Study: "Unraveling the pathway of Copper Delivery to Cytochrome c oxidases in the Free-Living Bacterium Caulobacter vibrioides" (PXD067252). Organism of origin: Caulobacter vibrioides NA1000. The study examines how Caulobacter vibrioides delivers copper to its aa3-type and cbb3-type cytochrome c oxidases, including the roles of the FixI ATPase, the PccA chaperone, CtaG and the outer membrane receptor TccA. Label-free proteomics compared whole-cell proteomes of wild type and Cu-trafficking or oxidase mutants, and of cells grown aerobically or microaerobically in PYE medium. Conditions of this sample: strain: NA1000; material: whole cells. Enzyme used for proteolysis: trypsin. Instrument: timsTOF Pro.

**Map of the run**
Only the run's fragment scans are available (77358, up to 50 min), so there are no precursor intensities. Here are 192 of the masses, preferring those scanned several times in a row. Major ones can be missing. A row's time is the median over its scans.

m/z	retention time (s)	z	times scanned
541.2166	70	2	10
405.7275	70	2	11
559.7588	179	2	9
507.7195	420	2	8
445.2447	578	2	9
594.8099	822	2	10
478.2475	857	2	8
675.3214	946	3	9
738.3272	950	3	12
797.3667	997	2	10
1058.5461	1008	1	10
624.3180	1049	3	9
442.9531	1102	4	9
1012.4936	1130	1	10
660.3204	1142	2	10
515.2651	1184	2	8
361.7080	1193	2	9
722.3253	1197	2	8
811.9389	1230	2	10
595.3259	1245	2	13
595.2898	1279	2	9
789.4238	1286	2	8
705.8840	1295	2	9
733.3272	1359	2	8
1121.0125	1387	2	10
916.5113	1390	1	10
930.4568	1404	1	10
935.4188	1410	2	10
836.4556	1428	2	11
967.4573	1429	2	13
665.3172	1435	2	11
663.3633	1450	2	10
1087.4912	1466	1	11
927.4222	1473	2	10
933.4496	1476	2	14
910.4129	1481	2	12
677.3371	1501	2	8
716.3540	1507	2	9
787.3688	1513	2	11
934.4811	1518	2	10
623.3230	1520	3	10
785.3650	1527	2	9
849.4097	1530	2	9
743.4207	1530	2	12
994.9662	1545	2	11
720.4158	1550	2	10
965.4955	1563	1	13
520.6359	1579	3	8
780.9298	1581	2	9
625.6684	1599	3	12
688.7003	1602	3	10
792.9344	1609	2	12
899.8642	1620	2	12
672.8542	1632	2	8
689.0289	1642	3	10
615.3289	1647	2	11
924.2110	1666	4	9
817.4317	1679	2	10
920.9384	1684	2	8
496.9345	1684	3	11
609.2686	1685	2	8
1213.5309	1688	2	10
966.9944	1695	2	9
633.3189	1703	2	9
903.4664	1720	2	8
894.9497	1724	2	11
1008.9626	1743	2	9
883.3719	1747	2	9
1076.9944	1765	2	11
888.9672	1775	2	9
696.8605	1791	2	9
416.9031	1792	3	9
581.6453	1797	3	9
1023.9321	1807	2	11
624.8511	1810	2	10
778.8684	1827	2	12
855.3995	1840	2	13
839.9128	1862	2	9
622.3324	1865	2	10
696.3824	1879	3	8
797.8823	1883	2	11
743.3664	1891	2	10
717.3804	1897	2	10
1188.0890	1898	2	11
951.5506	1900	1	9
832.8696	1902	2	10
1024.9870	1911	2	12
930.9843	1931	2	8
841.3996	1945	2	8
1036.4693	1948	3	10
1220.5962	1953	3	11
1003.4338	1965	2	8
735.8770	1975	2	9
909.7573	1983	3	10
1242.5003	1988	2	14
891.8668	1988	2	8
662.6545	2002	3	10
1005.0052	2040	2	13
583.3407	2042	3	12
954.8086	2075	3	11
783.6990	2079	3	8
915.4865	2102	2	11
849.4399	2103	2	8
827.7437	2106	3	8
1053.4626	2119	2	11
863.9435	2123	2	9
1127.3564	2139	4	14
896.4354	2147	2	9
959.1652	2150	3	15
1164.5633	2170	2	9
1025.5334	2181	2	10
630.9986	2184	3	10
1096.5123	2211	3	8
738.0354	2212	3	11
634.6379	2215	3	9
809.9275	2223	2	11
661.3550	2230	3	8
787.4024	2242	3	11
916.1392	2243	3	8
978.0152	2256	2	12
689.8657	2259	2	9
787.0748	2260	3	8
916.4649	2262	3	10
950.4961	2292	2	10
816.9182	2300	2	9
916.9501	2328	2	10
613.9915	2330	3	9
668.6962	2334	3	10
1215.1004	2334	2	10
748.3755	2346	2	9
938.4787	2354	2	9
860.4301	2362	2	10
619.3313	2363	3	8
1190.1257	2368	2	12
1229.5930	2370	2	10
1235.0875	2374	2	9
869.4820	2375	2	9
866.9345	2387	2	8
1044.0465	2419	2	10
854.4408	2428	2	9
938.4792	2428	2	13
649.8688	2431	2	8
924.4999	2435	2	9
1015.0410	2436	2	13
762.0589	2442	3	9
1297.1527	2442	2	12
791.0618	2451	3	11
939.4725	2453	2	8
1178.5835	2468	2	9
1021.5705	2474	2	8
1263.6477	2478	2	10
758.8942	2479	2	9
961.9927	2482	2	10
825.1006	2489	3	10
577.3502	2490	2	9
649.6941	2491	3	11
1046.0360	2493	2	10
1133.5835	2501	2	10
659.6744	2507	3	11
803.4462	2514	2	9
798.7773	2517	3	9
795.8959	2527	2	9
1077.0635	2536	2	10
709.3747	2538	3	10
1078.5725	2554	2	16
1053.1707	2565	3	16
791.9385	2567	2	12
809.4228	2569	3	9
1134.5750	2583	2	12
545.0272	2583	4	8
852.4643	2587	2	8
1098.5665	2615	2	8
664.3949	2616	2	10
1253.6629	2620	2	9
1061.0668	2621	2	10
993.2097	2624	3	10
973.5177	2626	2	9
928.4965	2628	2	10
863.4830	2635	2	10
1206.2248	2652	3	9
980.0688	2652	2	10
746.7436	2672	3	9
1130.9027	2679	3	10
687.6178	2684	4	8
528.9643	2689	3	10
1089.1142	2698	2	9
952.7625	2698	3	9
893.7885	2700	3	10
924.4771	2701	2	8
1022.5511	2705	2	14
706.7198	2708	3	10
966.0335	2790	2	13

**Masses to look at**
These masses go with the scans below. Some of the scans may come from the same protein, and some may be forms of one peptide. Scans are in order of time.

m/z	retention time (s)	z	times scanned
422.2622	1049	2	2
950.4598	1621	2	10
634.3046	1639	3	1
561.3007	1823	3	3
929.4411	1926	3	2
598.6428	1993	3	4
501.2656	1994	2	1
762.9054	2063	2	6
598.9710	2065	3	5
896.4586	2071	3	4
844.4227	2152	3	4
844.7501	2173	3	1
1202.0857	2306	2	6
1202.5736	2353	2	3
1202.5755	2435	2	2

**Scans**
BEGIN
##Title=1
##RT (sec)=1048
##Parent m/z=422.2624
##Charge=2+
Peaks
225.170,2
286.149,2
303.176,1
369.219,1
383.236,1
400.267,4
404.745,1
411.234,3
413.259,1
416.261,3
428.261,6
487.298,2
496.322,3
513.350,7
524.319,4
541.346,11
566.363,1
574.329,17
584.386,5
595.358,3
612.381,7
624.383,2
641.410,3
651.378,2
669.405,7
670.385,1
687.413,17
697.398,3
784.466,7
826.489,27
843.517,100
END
Putative IDs:
1. RLSALAGR: 0.99
Source protein: TonB-dependent receptor (CC_3013, Q9A430)
Matched peaks: 286.149 is y3-NH3 | 303.176 is y3 | 400.267 is a4 | 411.234 is b4-NH3 | 413.259 is precursor-H2O 2+ | 416.261 is y4 | 428.261 is b4 | 487.298 is y5 | 513.350 is a5 | 524.319 is b5-NH3 | 541.346 is b5 | 574.329 is y6 | 584.386 is a6 | 595.358 is b6-NH3 | 612.381 is b6 | 641.410 is a7 | 669.405 is b7 | 670.385 is y7-NH3 | 687.413 is y7 | 843.517 is precursor

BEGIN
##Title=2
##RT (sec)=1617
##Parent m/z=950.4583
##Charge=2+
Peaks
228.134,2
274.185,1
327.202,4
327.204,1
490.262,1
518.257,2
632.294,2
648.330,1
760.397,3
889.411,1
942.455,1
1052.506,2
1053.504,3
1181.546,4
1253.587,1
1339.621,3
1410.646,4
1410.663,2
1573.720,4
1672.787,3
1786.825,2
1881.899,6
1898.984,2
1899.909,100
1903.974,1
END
Putative IDs:
1. LNVYASAEYEKNDEVR: 0.99
Source protein: TonB-dependent receptor (CC_3013, Q9A430)
Matched peaks: 228.134 is b2 | 274.185 is y2 | 327.202 is b3 | 490.262 is b4 | 518.257 is y4 | 632.294 is y5 | 648.330 is b6 | 760.397 is y6 | 1052.506 is y8 | 1181.546 is y9 | 1339.621 is y11 | 1410.646 is y12 | 1573.720 is y13 | 1672.787 is y14 | 1786.825 is y15 | 1899.909 is precursor

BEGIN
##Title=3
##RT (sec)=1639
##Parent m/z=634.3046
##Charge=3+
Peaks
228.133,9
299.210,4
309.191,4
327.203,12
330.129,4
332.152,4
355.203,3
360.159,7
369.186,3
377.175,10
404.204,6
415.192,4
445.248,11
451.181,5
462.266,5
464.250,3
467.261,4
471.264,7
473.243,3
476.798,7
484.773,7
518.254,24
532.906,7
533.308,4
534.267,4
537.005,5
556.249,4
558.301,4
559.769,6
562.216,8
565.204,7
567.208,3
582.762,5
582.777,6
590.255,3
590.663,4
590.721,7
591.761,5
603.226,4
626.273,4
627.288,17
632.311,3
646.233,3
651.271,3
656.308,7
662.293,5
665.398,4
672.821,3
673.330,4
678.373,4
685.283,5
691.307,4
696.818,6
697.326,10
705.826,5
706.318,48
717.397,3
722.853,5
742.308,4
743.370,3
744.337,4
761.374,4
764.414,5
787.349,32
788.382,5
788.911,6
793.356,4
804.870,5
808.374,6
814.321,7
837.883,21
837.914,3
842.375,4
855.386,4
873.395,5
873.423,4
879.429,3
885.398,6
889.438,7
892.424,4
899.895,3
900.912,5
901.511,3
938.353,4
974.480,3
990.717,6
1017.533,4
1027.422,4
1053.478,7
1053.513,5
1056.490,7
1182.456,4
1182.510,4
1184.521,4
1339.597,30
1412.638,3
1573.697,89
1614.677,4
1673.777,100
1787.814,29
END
Compared with scan 2, this peptide measures about 0.99 Da heavier. Recurring here: that scan's b2, b3 and y4. Moved by the same mass: that scan's y6 to 761.374, y8 to 1053.478, y9 to 1182.510, y14 to 1673.777, y15 to 1787.814.
Putative IDs:
1. LNVYASAEYEKN[Deamidated]DEVR: 0.98
Source protein: TonB-dependent receptor (CC_3013, Q9A430)
Matched peaks: 228.133 is b2 | 299.210 is a3 | 309.191 is b3-H2O | 327.203 is b3 | 451.181 is internal SAEY | 473.243 is b4-NH3 | 518.254 is y4 | 582.762 is y9-H2O 2+ | 591.761 is y9 2+ | 627.288 is y10 2+ | 662.293 is y11-NH3 2+ | 697.326 is y12-H2O 2+ | 706.318 is y12 2+ | 743.370 is y6-H2O | 761.374 is y6 | 855.386 is b15-NH3 2+ | 873.395 is y7-NH3 | 885.398 is y15-H2O 2+ | 1053.478 is y8 | 1182.510 is y9 | 1673.777 is y14 | 1787.814 is y15

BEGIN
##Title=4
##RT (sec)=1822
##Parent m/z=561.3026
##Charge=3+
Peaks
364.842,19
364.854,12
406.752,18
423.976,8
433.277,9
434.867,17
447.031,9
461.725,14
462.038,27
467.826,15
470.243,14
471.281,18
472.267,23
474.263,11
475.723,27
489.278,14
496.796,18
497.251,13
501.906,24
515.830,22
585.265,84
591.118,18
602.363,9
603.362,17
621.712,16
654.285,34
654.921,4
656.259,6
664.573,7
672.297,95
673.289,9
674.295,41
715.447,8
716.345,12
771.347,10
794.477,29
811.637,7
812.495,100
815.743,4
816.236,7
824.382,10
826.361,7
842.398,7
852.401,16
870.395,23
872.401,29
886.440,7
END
Putative IDs:
1. RDPTN[Deamidated]SPTPLIQVSR: 0.98
Source protein: TonB-dependent receptor (CC_3013, Q9A430)
Matched peaks: 406.752 is y7 2+ | 470.243 is b4 | 489.278 is y4 | 496.796 is y9-H2O 2+ | 585.265 is b5 | 602.363 is y5 | 654.285 is b6-H2O | 672.297 is b6 | 715.447 is y6 | 812.495 is y7 | 842.398 is a8 | 870.395 is b8

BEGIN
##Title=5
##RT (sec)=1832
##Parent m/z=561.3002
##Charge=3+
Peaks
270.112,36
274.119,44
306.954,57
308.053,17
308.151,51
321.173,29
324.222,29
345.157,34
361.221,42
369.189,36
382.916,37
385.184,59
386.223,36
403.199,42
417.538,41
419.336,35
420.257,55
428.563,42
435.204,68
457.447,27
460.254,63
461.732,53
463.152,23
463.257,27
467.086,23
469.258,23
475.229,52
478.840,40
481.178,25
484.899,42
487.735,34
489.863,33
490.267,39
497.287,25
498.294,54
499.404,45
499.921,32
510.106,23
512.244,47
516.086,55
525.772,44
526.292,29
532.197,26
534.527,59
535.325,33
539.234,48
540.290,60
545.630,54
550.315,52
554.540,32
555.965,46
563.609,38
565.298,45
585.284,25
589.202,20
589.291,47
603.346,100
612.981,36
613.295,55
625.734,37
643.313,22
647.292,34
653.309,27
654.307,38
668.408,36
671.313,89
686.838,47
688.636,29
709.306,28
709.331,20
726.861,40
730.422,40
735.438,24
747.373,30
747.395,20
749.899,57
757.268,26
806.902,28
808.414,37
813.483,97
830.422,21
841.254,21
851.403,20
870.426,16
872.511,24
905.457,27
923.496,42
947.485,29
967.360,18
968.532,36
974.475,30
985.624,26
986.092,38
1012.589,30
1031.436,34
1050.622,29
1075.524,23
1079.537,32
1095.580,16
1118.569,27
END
Putative IDs:
1. RDPTNSPTPLIQ[Deamidated]VSR: 0.55
2. something else: 0.45
Source protein: TonB-dependent receptor (CC_3013, Q9A430), if the peptide is right
Matched peaks: 361.221 is y3 | 369.189 is b3 | 435.204 is b8 2+ | 475.229 is b9-NH3 2+ | 490.267 is y4 | 497.287 is y9-H2O 2+ | 603.346 is y5 | 643.313 is a6 | 653.309 is b6-H2O | 671.313 is b6 | 813.483 is y7 | 851.403 is b8-H2O | 1079.537 is b10

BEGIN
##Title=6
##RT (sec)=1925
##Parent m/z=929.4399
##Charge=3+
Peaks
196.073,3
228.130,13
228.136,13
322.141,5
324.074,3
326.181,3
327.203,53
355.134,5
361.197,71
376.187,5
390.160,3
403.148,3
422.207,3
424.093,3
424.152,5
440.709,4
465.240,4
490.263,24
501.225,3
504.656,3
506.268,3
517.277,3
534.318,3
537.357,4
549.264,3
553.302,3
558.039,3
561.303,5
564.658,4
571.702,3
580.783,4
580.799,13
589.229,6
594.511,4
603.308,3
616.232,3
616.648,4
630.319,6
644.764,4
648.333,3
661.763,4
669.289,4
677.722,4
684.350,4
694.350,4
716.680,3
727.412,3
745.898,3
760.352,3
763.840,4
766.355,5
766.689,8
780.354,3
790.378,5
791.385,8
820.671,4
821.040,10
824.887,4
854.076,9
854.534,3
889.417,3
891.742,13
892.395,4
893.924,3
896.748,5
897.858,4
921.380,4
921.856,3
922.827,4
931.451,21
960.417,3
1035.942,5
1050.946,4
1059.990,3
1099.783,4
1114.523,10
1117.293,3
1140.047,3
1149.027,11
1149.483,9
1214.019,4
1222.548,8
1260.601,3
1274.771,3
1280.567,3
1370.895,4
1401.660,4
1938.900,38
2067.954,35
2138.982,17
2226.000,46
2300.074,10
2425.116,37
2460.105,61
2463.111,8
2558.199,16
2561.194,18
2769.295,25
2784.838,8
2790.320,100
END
Relative to scan 2, this peptide measures about 886.40 Da heavier. The peaks in common include scan 2's b2, b3, b4 and b6. Moved by the same mass: that scan's y8 to 1938.900 (y15 here), y9 to 2067.954 (y16 here), y11 to 2226.000 (y18 here), y13 to 2460.105 (y20 here).
Putative IDs:
1. LNVYASAEYEKNDEVRDSQVDWR: 0.90
Source protein: TonB-dependent receptor (CC_3013, Q9A430)
Matched peaks: 228.136 is b2 | 322.141 is internal YAS | 327.203 is b3 | 361.197 is y2 | 490.263 is b4 | 561.303 is b5 | 580.799 is y9 2+ | 630.319 is b6-H2O | 648.333 is b6 | 790.378 is y6 | 891.742 is y22 3+ | 1149.027 is y19 2+ | 1938.900 is y15 | 2067.954 is y16 | 2138.982 is y17 | 2226.000 is y18 | 2460.105 is y20

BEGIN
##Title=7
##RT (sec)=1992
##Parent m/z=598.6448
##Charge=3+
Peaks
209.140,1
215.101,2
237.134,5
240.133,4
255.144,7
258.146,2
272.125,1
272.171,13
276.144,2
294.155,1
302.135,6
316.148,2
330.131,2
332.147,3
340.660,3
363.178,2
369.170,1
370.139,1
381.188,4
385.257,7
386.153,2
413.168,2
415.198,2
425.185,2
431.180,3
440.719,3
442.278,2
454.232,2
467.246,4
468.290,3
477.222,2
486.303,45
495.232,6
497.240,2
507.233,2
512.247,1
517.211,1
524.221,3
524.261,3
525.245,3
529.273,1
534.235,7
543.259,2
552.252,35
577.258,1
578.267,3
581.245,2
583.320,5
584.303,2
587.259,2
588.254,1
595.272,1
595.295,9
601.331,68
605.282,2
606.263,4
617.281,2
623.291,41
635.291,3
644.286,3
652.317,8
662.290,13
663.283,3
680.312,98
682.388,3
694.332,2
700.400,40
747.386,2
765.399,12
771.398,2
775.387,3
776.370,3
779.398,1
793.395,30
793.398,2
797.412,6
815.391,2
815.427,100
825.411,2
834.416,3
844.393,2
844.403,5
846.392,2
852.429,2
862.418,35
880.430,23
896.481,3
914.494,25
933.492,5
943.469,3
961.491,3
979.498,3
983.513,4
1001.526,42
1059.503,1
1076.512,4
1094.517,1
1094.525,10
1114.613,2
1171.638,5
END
Putative IDs:
1. HVGSNGAGLSVDVDTIPR: 0.99
Source protein: TonB-dependent receptor (CC_3013, Q9A430)
Matched peaks: 209.140 is a2 | 237.134 is b2 | 240.133 is internal GLS-H2O | 255.144 is y2-NH3 | 258.146 is internal GLS | 272.171 is y2 | 276.144 is b3-H2O | 294.155 is b3 | 302.135 is internal SVD | 330.131 is internal DVD | 332.147 is b8-NH3 2+ | 340.660 is b8 2+ | 363.178 is b4-H2O | 381.188 is b4 | 385.257 is y3 | 431.180 is internal DVDT | 440.719 is b10 2+ | 468.290 is y4-H2O | 477.222 is b5-H2O | 486.303 is y4 | 495.232 is b5 | 524.261 is a6 | 552.252 is b6 | 583.320 is y5-H2O | 584.303 is y5-NH3 | 595.295 is a7 | 601.331 is y5 | 605.282 is b7-H2O | 606.263 is b7-NH3 | 623.291 is b7 | 652.317 is a8 | 663.283 is b8-NH3 | 680.312 is b8 | 682.388 is y6-H2O | 700.400 is y6 | 765.399 is a9 | 775.387 is b9-H2O | 776.370 is b9-NH3 | 779.398 is y16 2+ | 793.395 is b9 | 797.412 is y7-H2O | 815.427 is y7 | 852.429 is a10 | 862.418 is b10-H2O | 880.430 is b10 | 896.481 is y8-H2O | 914.494 is y8 | 961.491 is b11-H2O | 979.498 is b11 | 983.513 is y9-H2O | 1001.526 is y9 | 1076.512 is b12-H2O | 1094.525 is b12 | 1114.613 is y10 | 1171.638 is y11

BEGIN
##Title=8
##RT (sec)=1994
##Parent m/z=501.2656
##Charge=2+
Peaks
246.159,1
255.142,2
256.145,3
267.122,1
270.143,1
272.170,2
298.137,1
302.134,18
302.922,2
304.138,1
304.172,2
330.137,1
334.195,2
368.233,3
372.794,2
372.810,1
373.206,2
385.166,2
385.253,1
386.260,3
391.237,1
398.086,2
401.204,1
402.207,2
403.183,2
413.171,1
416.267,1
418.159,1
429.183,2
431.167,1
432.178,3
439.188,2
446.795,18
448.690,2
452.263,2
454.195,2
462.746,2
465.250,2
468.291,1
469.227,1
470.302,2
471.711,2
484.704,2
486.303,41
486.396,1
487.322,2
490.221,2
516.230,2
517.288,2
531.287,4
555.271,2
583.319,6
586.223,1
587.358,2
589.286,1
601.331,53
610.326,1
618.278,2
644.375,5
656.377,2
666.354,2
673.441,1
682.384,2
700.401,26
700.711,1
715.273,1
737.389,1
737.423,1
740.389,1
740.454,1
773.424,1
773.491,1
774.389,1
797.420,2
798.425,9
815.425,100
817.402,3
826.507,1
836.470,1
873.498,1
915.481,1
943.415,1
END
Relative to scan 7, this peptide measures about 792.40 Da lighter. Shared peaks include that scan's y2, y3, y4, y5, y6 and y7. Shifted by that mass: scan 7's b12 to 302.134 (b3 here).
Putative IDs:
1. SVDVDTIPR: 0.99
Source protein: TonB-dependent receptor (CC_3013, Q9A430)
Matched peaks: 255.142 is y2-NH3 | 272.170 is y2 | 302.134 is b3 | 368.233 is y3-NH3 | 373.206 is a4 | 385.253 is y3 | 401.204 is b4 | 468.291 is y4-H2O | 486.303 is y4 | 516.230 is b5 | 583.319 is y5-H2O | 601.331 is y5 | 682.384 is y6-H2O | 700.401 is y6 | 797.420 is y7-H2O | 815.425 is y7

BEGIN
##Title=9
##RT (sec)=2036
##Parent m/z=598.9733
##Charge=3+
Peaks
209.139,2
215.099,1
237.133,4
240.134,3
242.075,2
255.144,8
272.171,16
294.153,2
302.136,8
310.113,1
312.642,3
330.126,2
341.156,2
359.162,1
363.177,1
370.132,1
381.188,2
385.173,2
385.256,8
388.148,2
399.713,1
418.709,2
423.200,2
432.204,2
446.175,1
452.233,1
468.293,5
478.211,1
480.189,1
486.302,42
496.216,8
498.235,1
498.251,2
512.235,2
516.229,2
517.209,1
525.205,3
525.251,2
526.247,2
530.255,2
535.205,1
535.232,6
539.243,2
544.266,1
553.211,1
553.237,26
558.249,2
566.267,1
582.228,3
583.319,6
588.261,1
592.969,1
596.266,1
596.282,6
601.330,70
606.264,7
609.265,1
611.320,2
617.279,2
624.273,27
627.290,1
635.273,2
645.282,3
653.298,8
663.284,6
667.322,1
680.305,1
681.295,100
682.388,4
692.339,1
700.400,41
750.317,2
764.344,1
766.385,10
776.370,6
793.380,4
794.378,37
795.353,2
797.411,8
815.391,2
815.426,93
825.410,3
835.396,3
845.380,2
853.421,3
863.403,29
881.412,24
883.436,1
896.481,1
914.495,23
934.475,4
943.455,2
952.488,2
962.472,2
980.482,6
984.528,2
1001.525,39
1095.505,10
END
Against scan 7, the neutral mass is about 0.99 Da heavier. Recurring here: scan 7's y2, y3, y4, y5, y6, y7, y8 and y9. Moved by the same mass: that scan's b5 to 496.216, b6 to 553.237, b7 to 624.273, b8 to 681.295, b9 to 794.378.
Putative IDs:
1. HVGSN[Deamidated]GAGLSVDVDTIPR: 0.99
Source protein: TonB-dependent receptor (CC_3013, Q9A430)
Matched peaks: 209.139 is a2 | 237.133 is b2 | 255.144 is y2-NH3 | 272.171 is y2 | 294.153 is b3 | 302.136 is internal SVD | 312.642 is b7 2+ | 363.177 is b4-H2O | 381.188 is b4 | 385.256 is y3 | 432.204 is b10-H2O 2+ | 468.293 is y4-H2O | 486.302 is y4 | 496.216 is b5 | 535.232 is b6-H2O | 553.237 is b6 | 583.319 is y5-H2O | 592.969 is precursor-H2O 3+ | 596.282 is a7 | 601.330 is y5 | 606.264 is b7-H2O | 624.273 is b7 | 653.298 is a8 | 663.284 is b8-H2O | 681.295 is b8 | 682.388 is y6-H2O | 700.400 is y6 | 766.385 is a9 | 776.370 is b9-H2O | 794.378 is b9 | 797.411 is y7-H2O | 815.426 is y7 | 853.421 is a10 | 863.403 is b10-H2O | 881.412 is b10 | 896.481 is y8-H2O | 914.495 is y8 | 952.488 is a11 | 962.472 is b11-H2O | 980.482 is b11 | 1001.525 is y9 | 1095.505 is b12

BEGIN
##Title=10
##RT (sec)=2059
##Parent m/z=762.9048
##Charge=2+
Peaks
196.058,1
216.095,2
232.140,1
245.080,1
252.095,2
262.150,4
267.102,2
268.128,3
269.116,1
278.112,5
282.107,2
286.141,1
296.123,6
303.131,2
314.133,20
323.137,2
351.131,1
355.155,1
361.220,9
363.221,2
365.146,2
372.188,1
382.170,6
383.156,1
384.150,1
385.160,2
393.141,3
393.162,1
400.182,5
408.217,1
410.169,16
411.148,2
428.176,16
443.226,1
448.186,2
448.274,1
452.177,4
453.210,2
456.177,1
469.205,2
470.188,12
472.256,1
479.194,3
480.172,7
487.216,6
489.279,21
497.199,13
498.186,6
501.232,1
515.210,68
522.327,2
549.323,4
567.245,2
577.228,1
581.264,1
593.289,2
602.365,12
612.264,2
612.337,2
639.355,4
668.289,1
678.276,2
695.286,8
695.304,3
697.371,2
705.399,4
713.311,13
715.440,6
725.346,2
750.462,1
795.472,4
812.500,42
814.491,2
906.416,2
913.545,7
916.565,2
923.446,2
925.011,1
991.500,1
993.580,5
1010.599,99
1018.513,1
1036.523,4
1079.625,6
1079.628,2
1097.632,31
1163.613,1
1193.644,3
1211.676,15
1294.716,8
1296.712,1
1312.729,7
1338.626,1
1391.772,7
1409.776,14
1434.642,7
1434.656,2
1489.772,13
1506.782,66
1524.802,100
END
Against scan 4, this peptide measures about 157.09 Da lighter. The peaks in common include that scan's y4, y5, y6 and y7. Shifted by that mass: scan 4's b5 to 428.176 (b4 here), b6 to 515.210 (b5 here), b8 to 713.311 (b7 here).
Putative IDs:
1. DPTNSPTPLIQVSR: 0.99
Source protein: TonB-dependent receptor (CC_3013, Q9A430)
Matched peaks: 262.150 is y2 | 286.141 is a3 | 296.123 is b3-H2O | 303.131 is internal TNS | 314.133 is b3 | 361.220 is y3 | 400.182 is a4 | 410.169 is b4-H2O | 411.148 is b4-NH3 | 428.176 is b4 | 448.274 is y8-H2O 2+ | 472.256 is y4-NH3 | 487.216 is a5 | 489.279 is y4 | 497.199 is b5-H2O | 498.186 is b5-NH3 | 515.210 is b5 | 522.327 is internal PTPLI | 549.323 is y10 2+ | 602.365 is y5 | 612.264 is b6 | 695.304 is b7-H2O | 705.399 is y13 2+ | 713.311 is b7 | 715.440 is y6 | 795.472 is y7-NH3 | 812.500 is y7 | 906.416 is b9-NH3 | 913.545 is y8 | 923.446 is b9 | 993.580 is y9-NH3 | 1010.599 is y9 | 1018.513 is b10-H2O | 1036.523 is b10 | 1079.625 is y10-H2O | 1097.632 is y10 | 1211.676 is y11 | 1294.716 is y12-H2O | 1312.729 is y12 | 1391.772 is y13-H2O | 1409.776 is y13 | 1524.802 is precursor

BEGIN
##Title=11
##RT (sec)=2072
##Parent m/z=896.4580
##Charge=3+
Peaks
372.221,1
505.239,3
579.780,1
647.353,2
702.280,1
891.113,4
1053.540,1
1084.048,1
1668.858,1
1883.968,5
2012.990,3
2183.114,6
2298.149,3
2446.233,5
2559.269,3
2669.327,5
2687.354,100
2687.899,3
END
Putative IDs:
1. KNFDGLEVDGTVAQINQDGQLNRR: 0.90
Source protein: TonB-dependent receptor (CC_3013, Q9A430)
Matched peaks: 372.221 is y6 2+ | 505.239 is b4 | 579.780 is b11-H2O 2+ | 1883.968 is y17 | 2012.990 is y18 | 2183.114 is y20 | 2298.149 is y21 | 2559.269 is y23 | 2687.354 is precursor

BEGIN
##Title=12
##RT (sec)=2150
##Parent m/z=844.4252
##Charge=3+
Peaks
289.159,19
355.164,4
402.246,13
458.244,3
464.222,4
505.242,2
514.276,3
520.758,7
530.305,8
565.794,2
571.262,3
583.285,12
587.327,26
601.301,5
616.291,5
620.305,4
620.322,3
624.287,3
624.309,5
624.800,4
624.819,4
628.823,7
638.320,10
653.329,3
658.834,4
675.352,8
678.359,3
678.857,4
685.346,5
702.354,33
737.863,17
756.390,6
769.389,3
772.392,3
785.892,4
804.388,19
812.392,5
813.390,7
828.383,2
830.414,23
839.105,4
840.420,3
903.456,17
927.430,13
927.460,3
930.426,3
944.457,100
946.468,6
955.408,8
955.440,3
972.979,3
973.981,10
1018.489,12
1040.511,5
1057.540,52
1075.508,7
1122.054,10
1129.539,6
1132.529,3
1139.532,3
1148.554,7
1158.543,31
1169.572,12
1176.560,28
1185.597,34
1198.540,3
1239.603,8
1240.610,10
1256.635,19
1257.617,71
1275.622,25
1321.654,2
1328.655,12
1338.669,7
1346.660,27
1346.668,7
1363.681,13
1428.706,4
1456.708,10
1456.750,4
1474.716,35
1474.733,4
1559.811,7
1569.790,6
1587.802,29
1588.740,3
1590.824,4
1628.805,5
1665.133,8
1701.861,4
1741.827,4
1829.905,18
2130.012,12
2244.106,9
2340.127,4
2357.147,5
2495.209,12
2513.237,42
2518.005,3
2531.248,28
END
Putative IDs:
1. KNFDGLEVDGTVAQINQDGQLNR: 0.99
Source protein: TonB-dependent receptor (CC_3013, Q9A430)
Matched peaks: 289.159 is y2 | 402.246 is y3 | 464.222 is y8-NH3 2+ | 505.242 is b4 | 520.758 is y9-NH3 2+ | 530.305 is y4 | 587.327 is y5 | 620.305 is y11-NH3 2+ | 628.823 is y11 2+ | 638.320 is b12 2+ | 675.352 is b6 | 678.359 is y12 2+ | 678.857 is y12 2+ 13C | 702.354 is y6 | 737.863 is b14 2+ | 785.892 is b15-NH3 2+ | 804.388 is b7 | 813.390 is y7-NH3 | 830.414 is y7 | 903.456 is b8 | 927.430 is y8-NH3 | 944.457 is y8 | 972.979 is b18 2+ | 1018.489 is b9 | 1040.511 is y9-NH3 | 1057.540 is y9 | 1075.508 is b10 | 1122.054 is b21 2+ | 1148.554 is a11 | 1158.543 is b11-H2O | 1176.560 is b11 | 1185.597 is y10 | 1239.603 is y11-NH3 | 1240.610 is y11-NH3 13C | 1256.635 is y11 | 1257.617 is b12-H2O | 1275.622 is b12 | 1328.655 is b13-H2O | 1338.669 is y12-NH3 | 1346.660 is b13 | 1456.708 is b14-H2O | 1456.750 is y13 | 1474.716 is b14 | 1559.811 is a15 | 1569.790 is b15-H2O | 1587.802 is b15 | 1628.805 is y15 | 1701.861 is b16 | 1829.905 is b17 | 2130.012 is b20 | 2340.127 is b22-NH3 | 2357.147 is b22 | 2531.248 is precursor

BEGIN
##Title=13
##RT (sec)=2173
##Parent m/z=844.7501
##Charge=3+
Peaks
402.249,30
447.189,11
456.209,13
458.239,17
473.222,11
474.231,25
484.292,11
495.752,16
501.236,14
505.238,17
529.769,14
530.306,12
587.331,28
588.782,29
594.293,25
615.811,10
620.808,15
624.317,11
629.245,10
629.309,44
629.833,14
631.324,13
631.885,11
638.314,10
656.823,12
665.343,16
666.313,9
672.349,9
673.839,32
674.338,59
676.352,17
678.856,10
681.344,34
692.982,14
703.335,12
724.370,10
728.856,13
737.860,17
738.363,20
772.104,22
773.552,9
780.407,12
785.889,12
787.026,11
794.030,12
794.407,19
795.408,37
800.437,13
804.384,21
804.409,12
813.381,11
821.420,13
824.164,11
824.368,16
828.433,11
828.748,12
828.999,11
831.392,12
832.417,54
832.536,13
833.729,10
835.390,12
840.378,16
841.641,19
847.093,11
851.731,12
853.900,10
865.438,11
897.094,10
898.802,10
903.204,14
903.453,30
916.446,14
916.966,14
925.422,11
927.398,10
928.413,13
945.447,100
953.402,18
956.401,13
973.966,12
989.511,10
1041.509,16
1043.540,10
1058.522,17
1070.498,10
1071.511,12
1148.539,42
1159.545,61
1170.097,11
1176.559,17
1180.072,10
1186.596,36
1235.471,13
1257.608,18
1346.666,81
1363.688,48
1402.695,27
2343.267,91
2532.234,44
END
Compared with scan 12, the neutral mass is about 0.97 Da heavier. Shared peaks include scan 12's b8, b11, b12 2+, b13, b14 2+, y3, y4 and y5. Moved by the same mass: scan 12's y7 to 831.392, y8 to 945.447, y9 to 1058.522, y10 to 1186.596, y11 to 1257.608.
Putative IDs:
1. KNFDGLEVDGTVAQINQ[Deamidated]DGQLNR: 0.70
2. something else: 0.30
Source protein: TonB-dependent receptor (CC_3013, Q9A430), if the peptide is right
Matched peaks: 402.249 is y3 | 473.222 is y8 2+ | 501.236 is b9-NH3 2+ | 505.238 is b4 | 529.769 is y9 2+ | 530.306 is y4 | 587.331 is y5 | 588.782 is b11 2+ | 620.808 is y11-NH3 2+ | 629.309 is y11 2+ | 638.314 is b12 2+ | 673.839 is b13 2+ | 678.856 is y12 2+ | 728.856 is b14-H2O 2+ | 737.860 is b14 2+ | 738.363 is b14 2+ 13C | 785.889 is b15-NH3 2+ | 794.407 is b15 2+ | 804.384 is b7 | 813.381 is y7-H2O | 831.392 is y7 | 903.453 is b8 | 928.413 is y8-NH3 | 945.447 is y8 | 1041.509 is y9-NH3 | 1058.522 is y9 | 1159.545 is b11-NH3 | 1176.559 is b11 | 1186.596 is y10 | 1257.608 is y11 | 1346.666 is b13 | 2532.234 is precursor

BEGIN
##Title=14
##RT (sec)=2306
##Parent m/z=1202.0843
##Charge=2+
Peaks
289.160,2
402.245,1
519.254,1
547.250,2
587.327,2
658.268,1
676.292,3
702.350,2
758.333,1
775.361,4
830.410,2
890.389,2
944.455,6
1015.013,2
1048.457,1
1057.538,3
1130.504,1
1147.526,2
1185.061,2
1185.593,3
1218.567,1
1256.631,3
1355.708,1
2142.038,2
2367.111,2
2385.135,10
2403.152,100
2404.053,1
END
Compared with scan 12, the neutral mass is about 128.10 Da lighter. Shared peaks include scan 12's y3, y5, y6, y7, y8, y9, y10 and y11. Shifted by that mass: that scan's b6 to 547.250 (b5 here), b7 to 676.292 (b6 here), b8 to 775.361 (b7 here), b9 to 890.389 (b8 here), b11 to 1048.457 (b10 here).
Putative IDs:
1. NFDGLEVDGTVAQINQDGQLNR: 0.99
Source protein: TonB-dependent receptor (CC_3013, Q9A430)
Matched peaks: 289.160 is y2 | 402.245 is y3 | 519.254 is a5 | 547.250 is b5 | 587.327 is y5 | 676.292 is b6 | 702.350 is y6 | 758.333 is b7-NH3 | 775.361 is b7 | 830.410 is y7 | 890.389 is b8 | 944.455 is y8 | 1048.457 is b10 | 1057.538 is y9 | 1130.504 is b11-NH3 | 1147.526 is b11 | 1185.593 is y10 | 1218.567 is b12 | 1256.631 is y11 | 1355.708 is y12 | 2142.038 is y20 | 2403.152 is precursor

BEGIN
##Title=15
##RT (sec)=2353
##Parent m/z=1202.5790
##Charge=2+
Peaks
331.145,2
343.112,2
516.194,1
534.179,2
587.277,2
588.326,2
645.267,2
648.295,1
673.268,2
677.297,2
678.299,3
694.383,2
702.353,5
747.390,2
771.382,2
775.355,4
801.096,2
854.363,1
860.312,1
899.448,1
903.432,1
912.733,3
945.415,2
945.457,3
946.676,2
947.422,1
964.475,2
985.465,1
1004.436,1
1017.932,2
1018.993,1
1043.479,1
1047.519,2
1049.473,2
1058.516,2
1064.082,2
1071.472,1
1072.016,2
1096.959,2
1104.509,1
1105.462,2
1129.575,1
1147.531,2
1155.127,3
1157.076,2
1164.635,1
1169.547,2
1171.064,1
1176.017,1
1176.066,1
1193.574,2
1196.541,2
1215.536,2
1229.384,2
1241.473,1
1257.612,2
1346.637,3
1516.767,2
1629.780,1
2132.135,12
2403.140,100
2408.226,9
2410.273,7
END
Putative IDs:
1. NFDGLEVDGTVAQIN[Deamidated]QDGQLNR: 0.40
2. NFDGLEVDGTVAQINQ[Deamidated]DGQLNR: 0.40
3. something else: 0.20
Source protein: TonB-dependent receptor (CC_3013, Q9A430), if the peptide is right
Matched peaks, taking the likeliest candidate: 702.353 is y6 | 775.355 is b7 | 945.457 is y8 | 947.422 is b9 | 1058.516 is y9 | 1072.016 is y20 2+ | 1147.531 is b11 | 1169.547 is y10-NH3 | 1193.574 is precursor-H2O 2+ | 1257.612 is y11 | 1346.637 is b13 | 1629.780 is y15

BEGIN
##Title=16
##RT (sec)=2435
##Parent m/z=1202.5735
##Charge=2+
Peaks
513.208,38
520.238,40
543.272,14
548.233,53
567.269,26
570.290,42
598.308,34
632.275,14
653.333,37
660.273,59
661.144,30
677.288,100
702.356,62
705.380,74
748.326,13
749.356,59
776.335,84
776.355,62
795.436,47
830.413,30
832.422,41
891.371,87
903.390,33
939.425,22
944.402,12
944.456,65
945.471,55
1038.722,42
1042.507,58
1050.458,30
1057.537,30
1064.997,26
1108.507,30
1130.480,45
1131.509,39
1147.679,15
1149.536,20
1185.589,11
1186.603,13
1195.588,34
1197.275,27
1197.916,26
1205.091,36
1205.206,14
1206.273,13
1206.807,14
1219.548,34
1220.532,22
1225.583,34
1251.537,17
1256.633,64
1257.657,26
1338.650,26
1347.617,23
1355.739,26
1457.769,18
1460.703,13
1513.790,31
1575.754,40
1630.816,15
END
Compared with scan 14, this peptide measures about 0.98 Da heavier. Recurring here: that scan's y6, y7, y8, y9, y10 and y11. Moved by the same mass: scan 14's b5 to 548.233, b7 to 776.355, b8 to 891.371, b12 to 1219.548.
Putative IDs:
1. N[Deamidated]FDGLEVDGTVAQINQDGQLNR: 0.85
2. something else: 0.15
Source protein: TonB-dependent receptor (CC_3013, Q9A430)
Matched peaks: 520.238 is a5 | 548.233 is b5 | 570.290 is y5-NH3 | 677.288 is b6 | 702.356 is y6 | 776.355 is b7 | 830.413 is y7 | 891.371 is b8 | 944.456 is y8 | 1057.537 is y9 | 1130.480 is b11-H2O | 1185.589 is y10 | 1219.548 is b12 | 1256.633 is y11 | 1338.650 is y12-NH3 | 1347.617 is b13 | 1460.703 is b14 | 1513.790 is y14

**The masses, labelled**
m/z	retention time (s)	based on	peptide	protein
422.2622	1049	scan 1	RLSALAGR	TonB-dependent receptor (Q9A430)
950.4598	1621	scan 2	LNVYASAEYEKNDEVR	TonB-dependent receptor (Q9A430)
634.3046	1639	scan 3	LNVYASAEYEKN[Deamidated]DEVR	TonB-dependent receptor (Q9A430)
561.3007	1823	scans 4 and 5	RDPTN[Deamidated]SPTPLIQVSR	TonB-dependent receptor (Q9A430)
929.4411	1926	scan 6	LNVYASAEYEKNDEVRDSQVDWR	TonB-dependent receptor (Q9A430)
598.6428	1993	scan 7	HVGSNGAGLSVDVDTIPR	TonB-dependent receptor (Q9A430)
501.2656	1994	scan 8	SVDVDTIPR	TonB-dependent receptor (Q9A430)
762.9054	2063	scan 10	DPTNSPTPLIQVSR	TonB-dependent receptor (Q9A430)
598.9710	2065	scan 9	HVGSN[Deamidated]GAGLSVDVDTIPR	TonB-dependent receptor (Q9A430)
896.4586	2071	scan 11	KNFDGLEVDGTVAQINQDGQLNRR	TonB-dependent receptor (Q9A430)
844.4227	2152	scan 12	KNFDGLEVDGTVAQINQDGQLNR	TonB-dependent receptor (Q9A430)
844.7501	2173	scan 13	KNFDGLEVDGTVAQINQ[Deamidated]DGQLNR (uncertain)	TonB-dependent receptor (Q9A430), if the peptide is right
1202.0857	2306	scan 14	NFDGLEVDGTVAQINQDGQLNR	TonB-dependent receptor (Q9A430)
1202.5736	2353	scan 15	NFDGLEVDGTVAQIN[Deamidated]QDGQLNR (only a guess)	TonB-dependent receptor (Q9A430), if the peptide is right
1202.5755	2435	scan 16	N[Deamidated]FDGLEVDGTVAQINQDGQLNR	TonB-dependent receptor (Q9A430)

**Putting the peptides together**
- Scans 1, 2, 3, 4, 6, 7, 8, 9, 10, 11, 12, 14 and 16: 10 peptides of TonB-dependent receptor (CC_3013, Q9A430). These scans cover residues 65-79, 141-158, 190-220 and 227-249 of its 1105 residues. Scans 5, 13 and 15 may belong here too.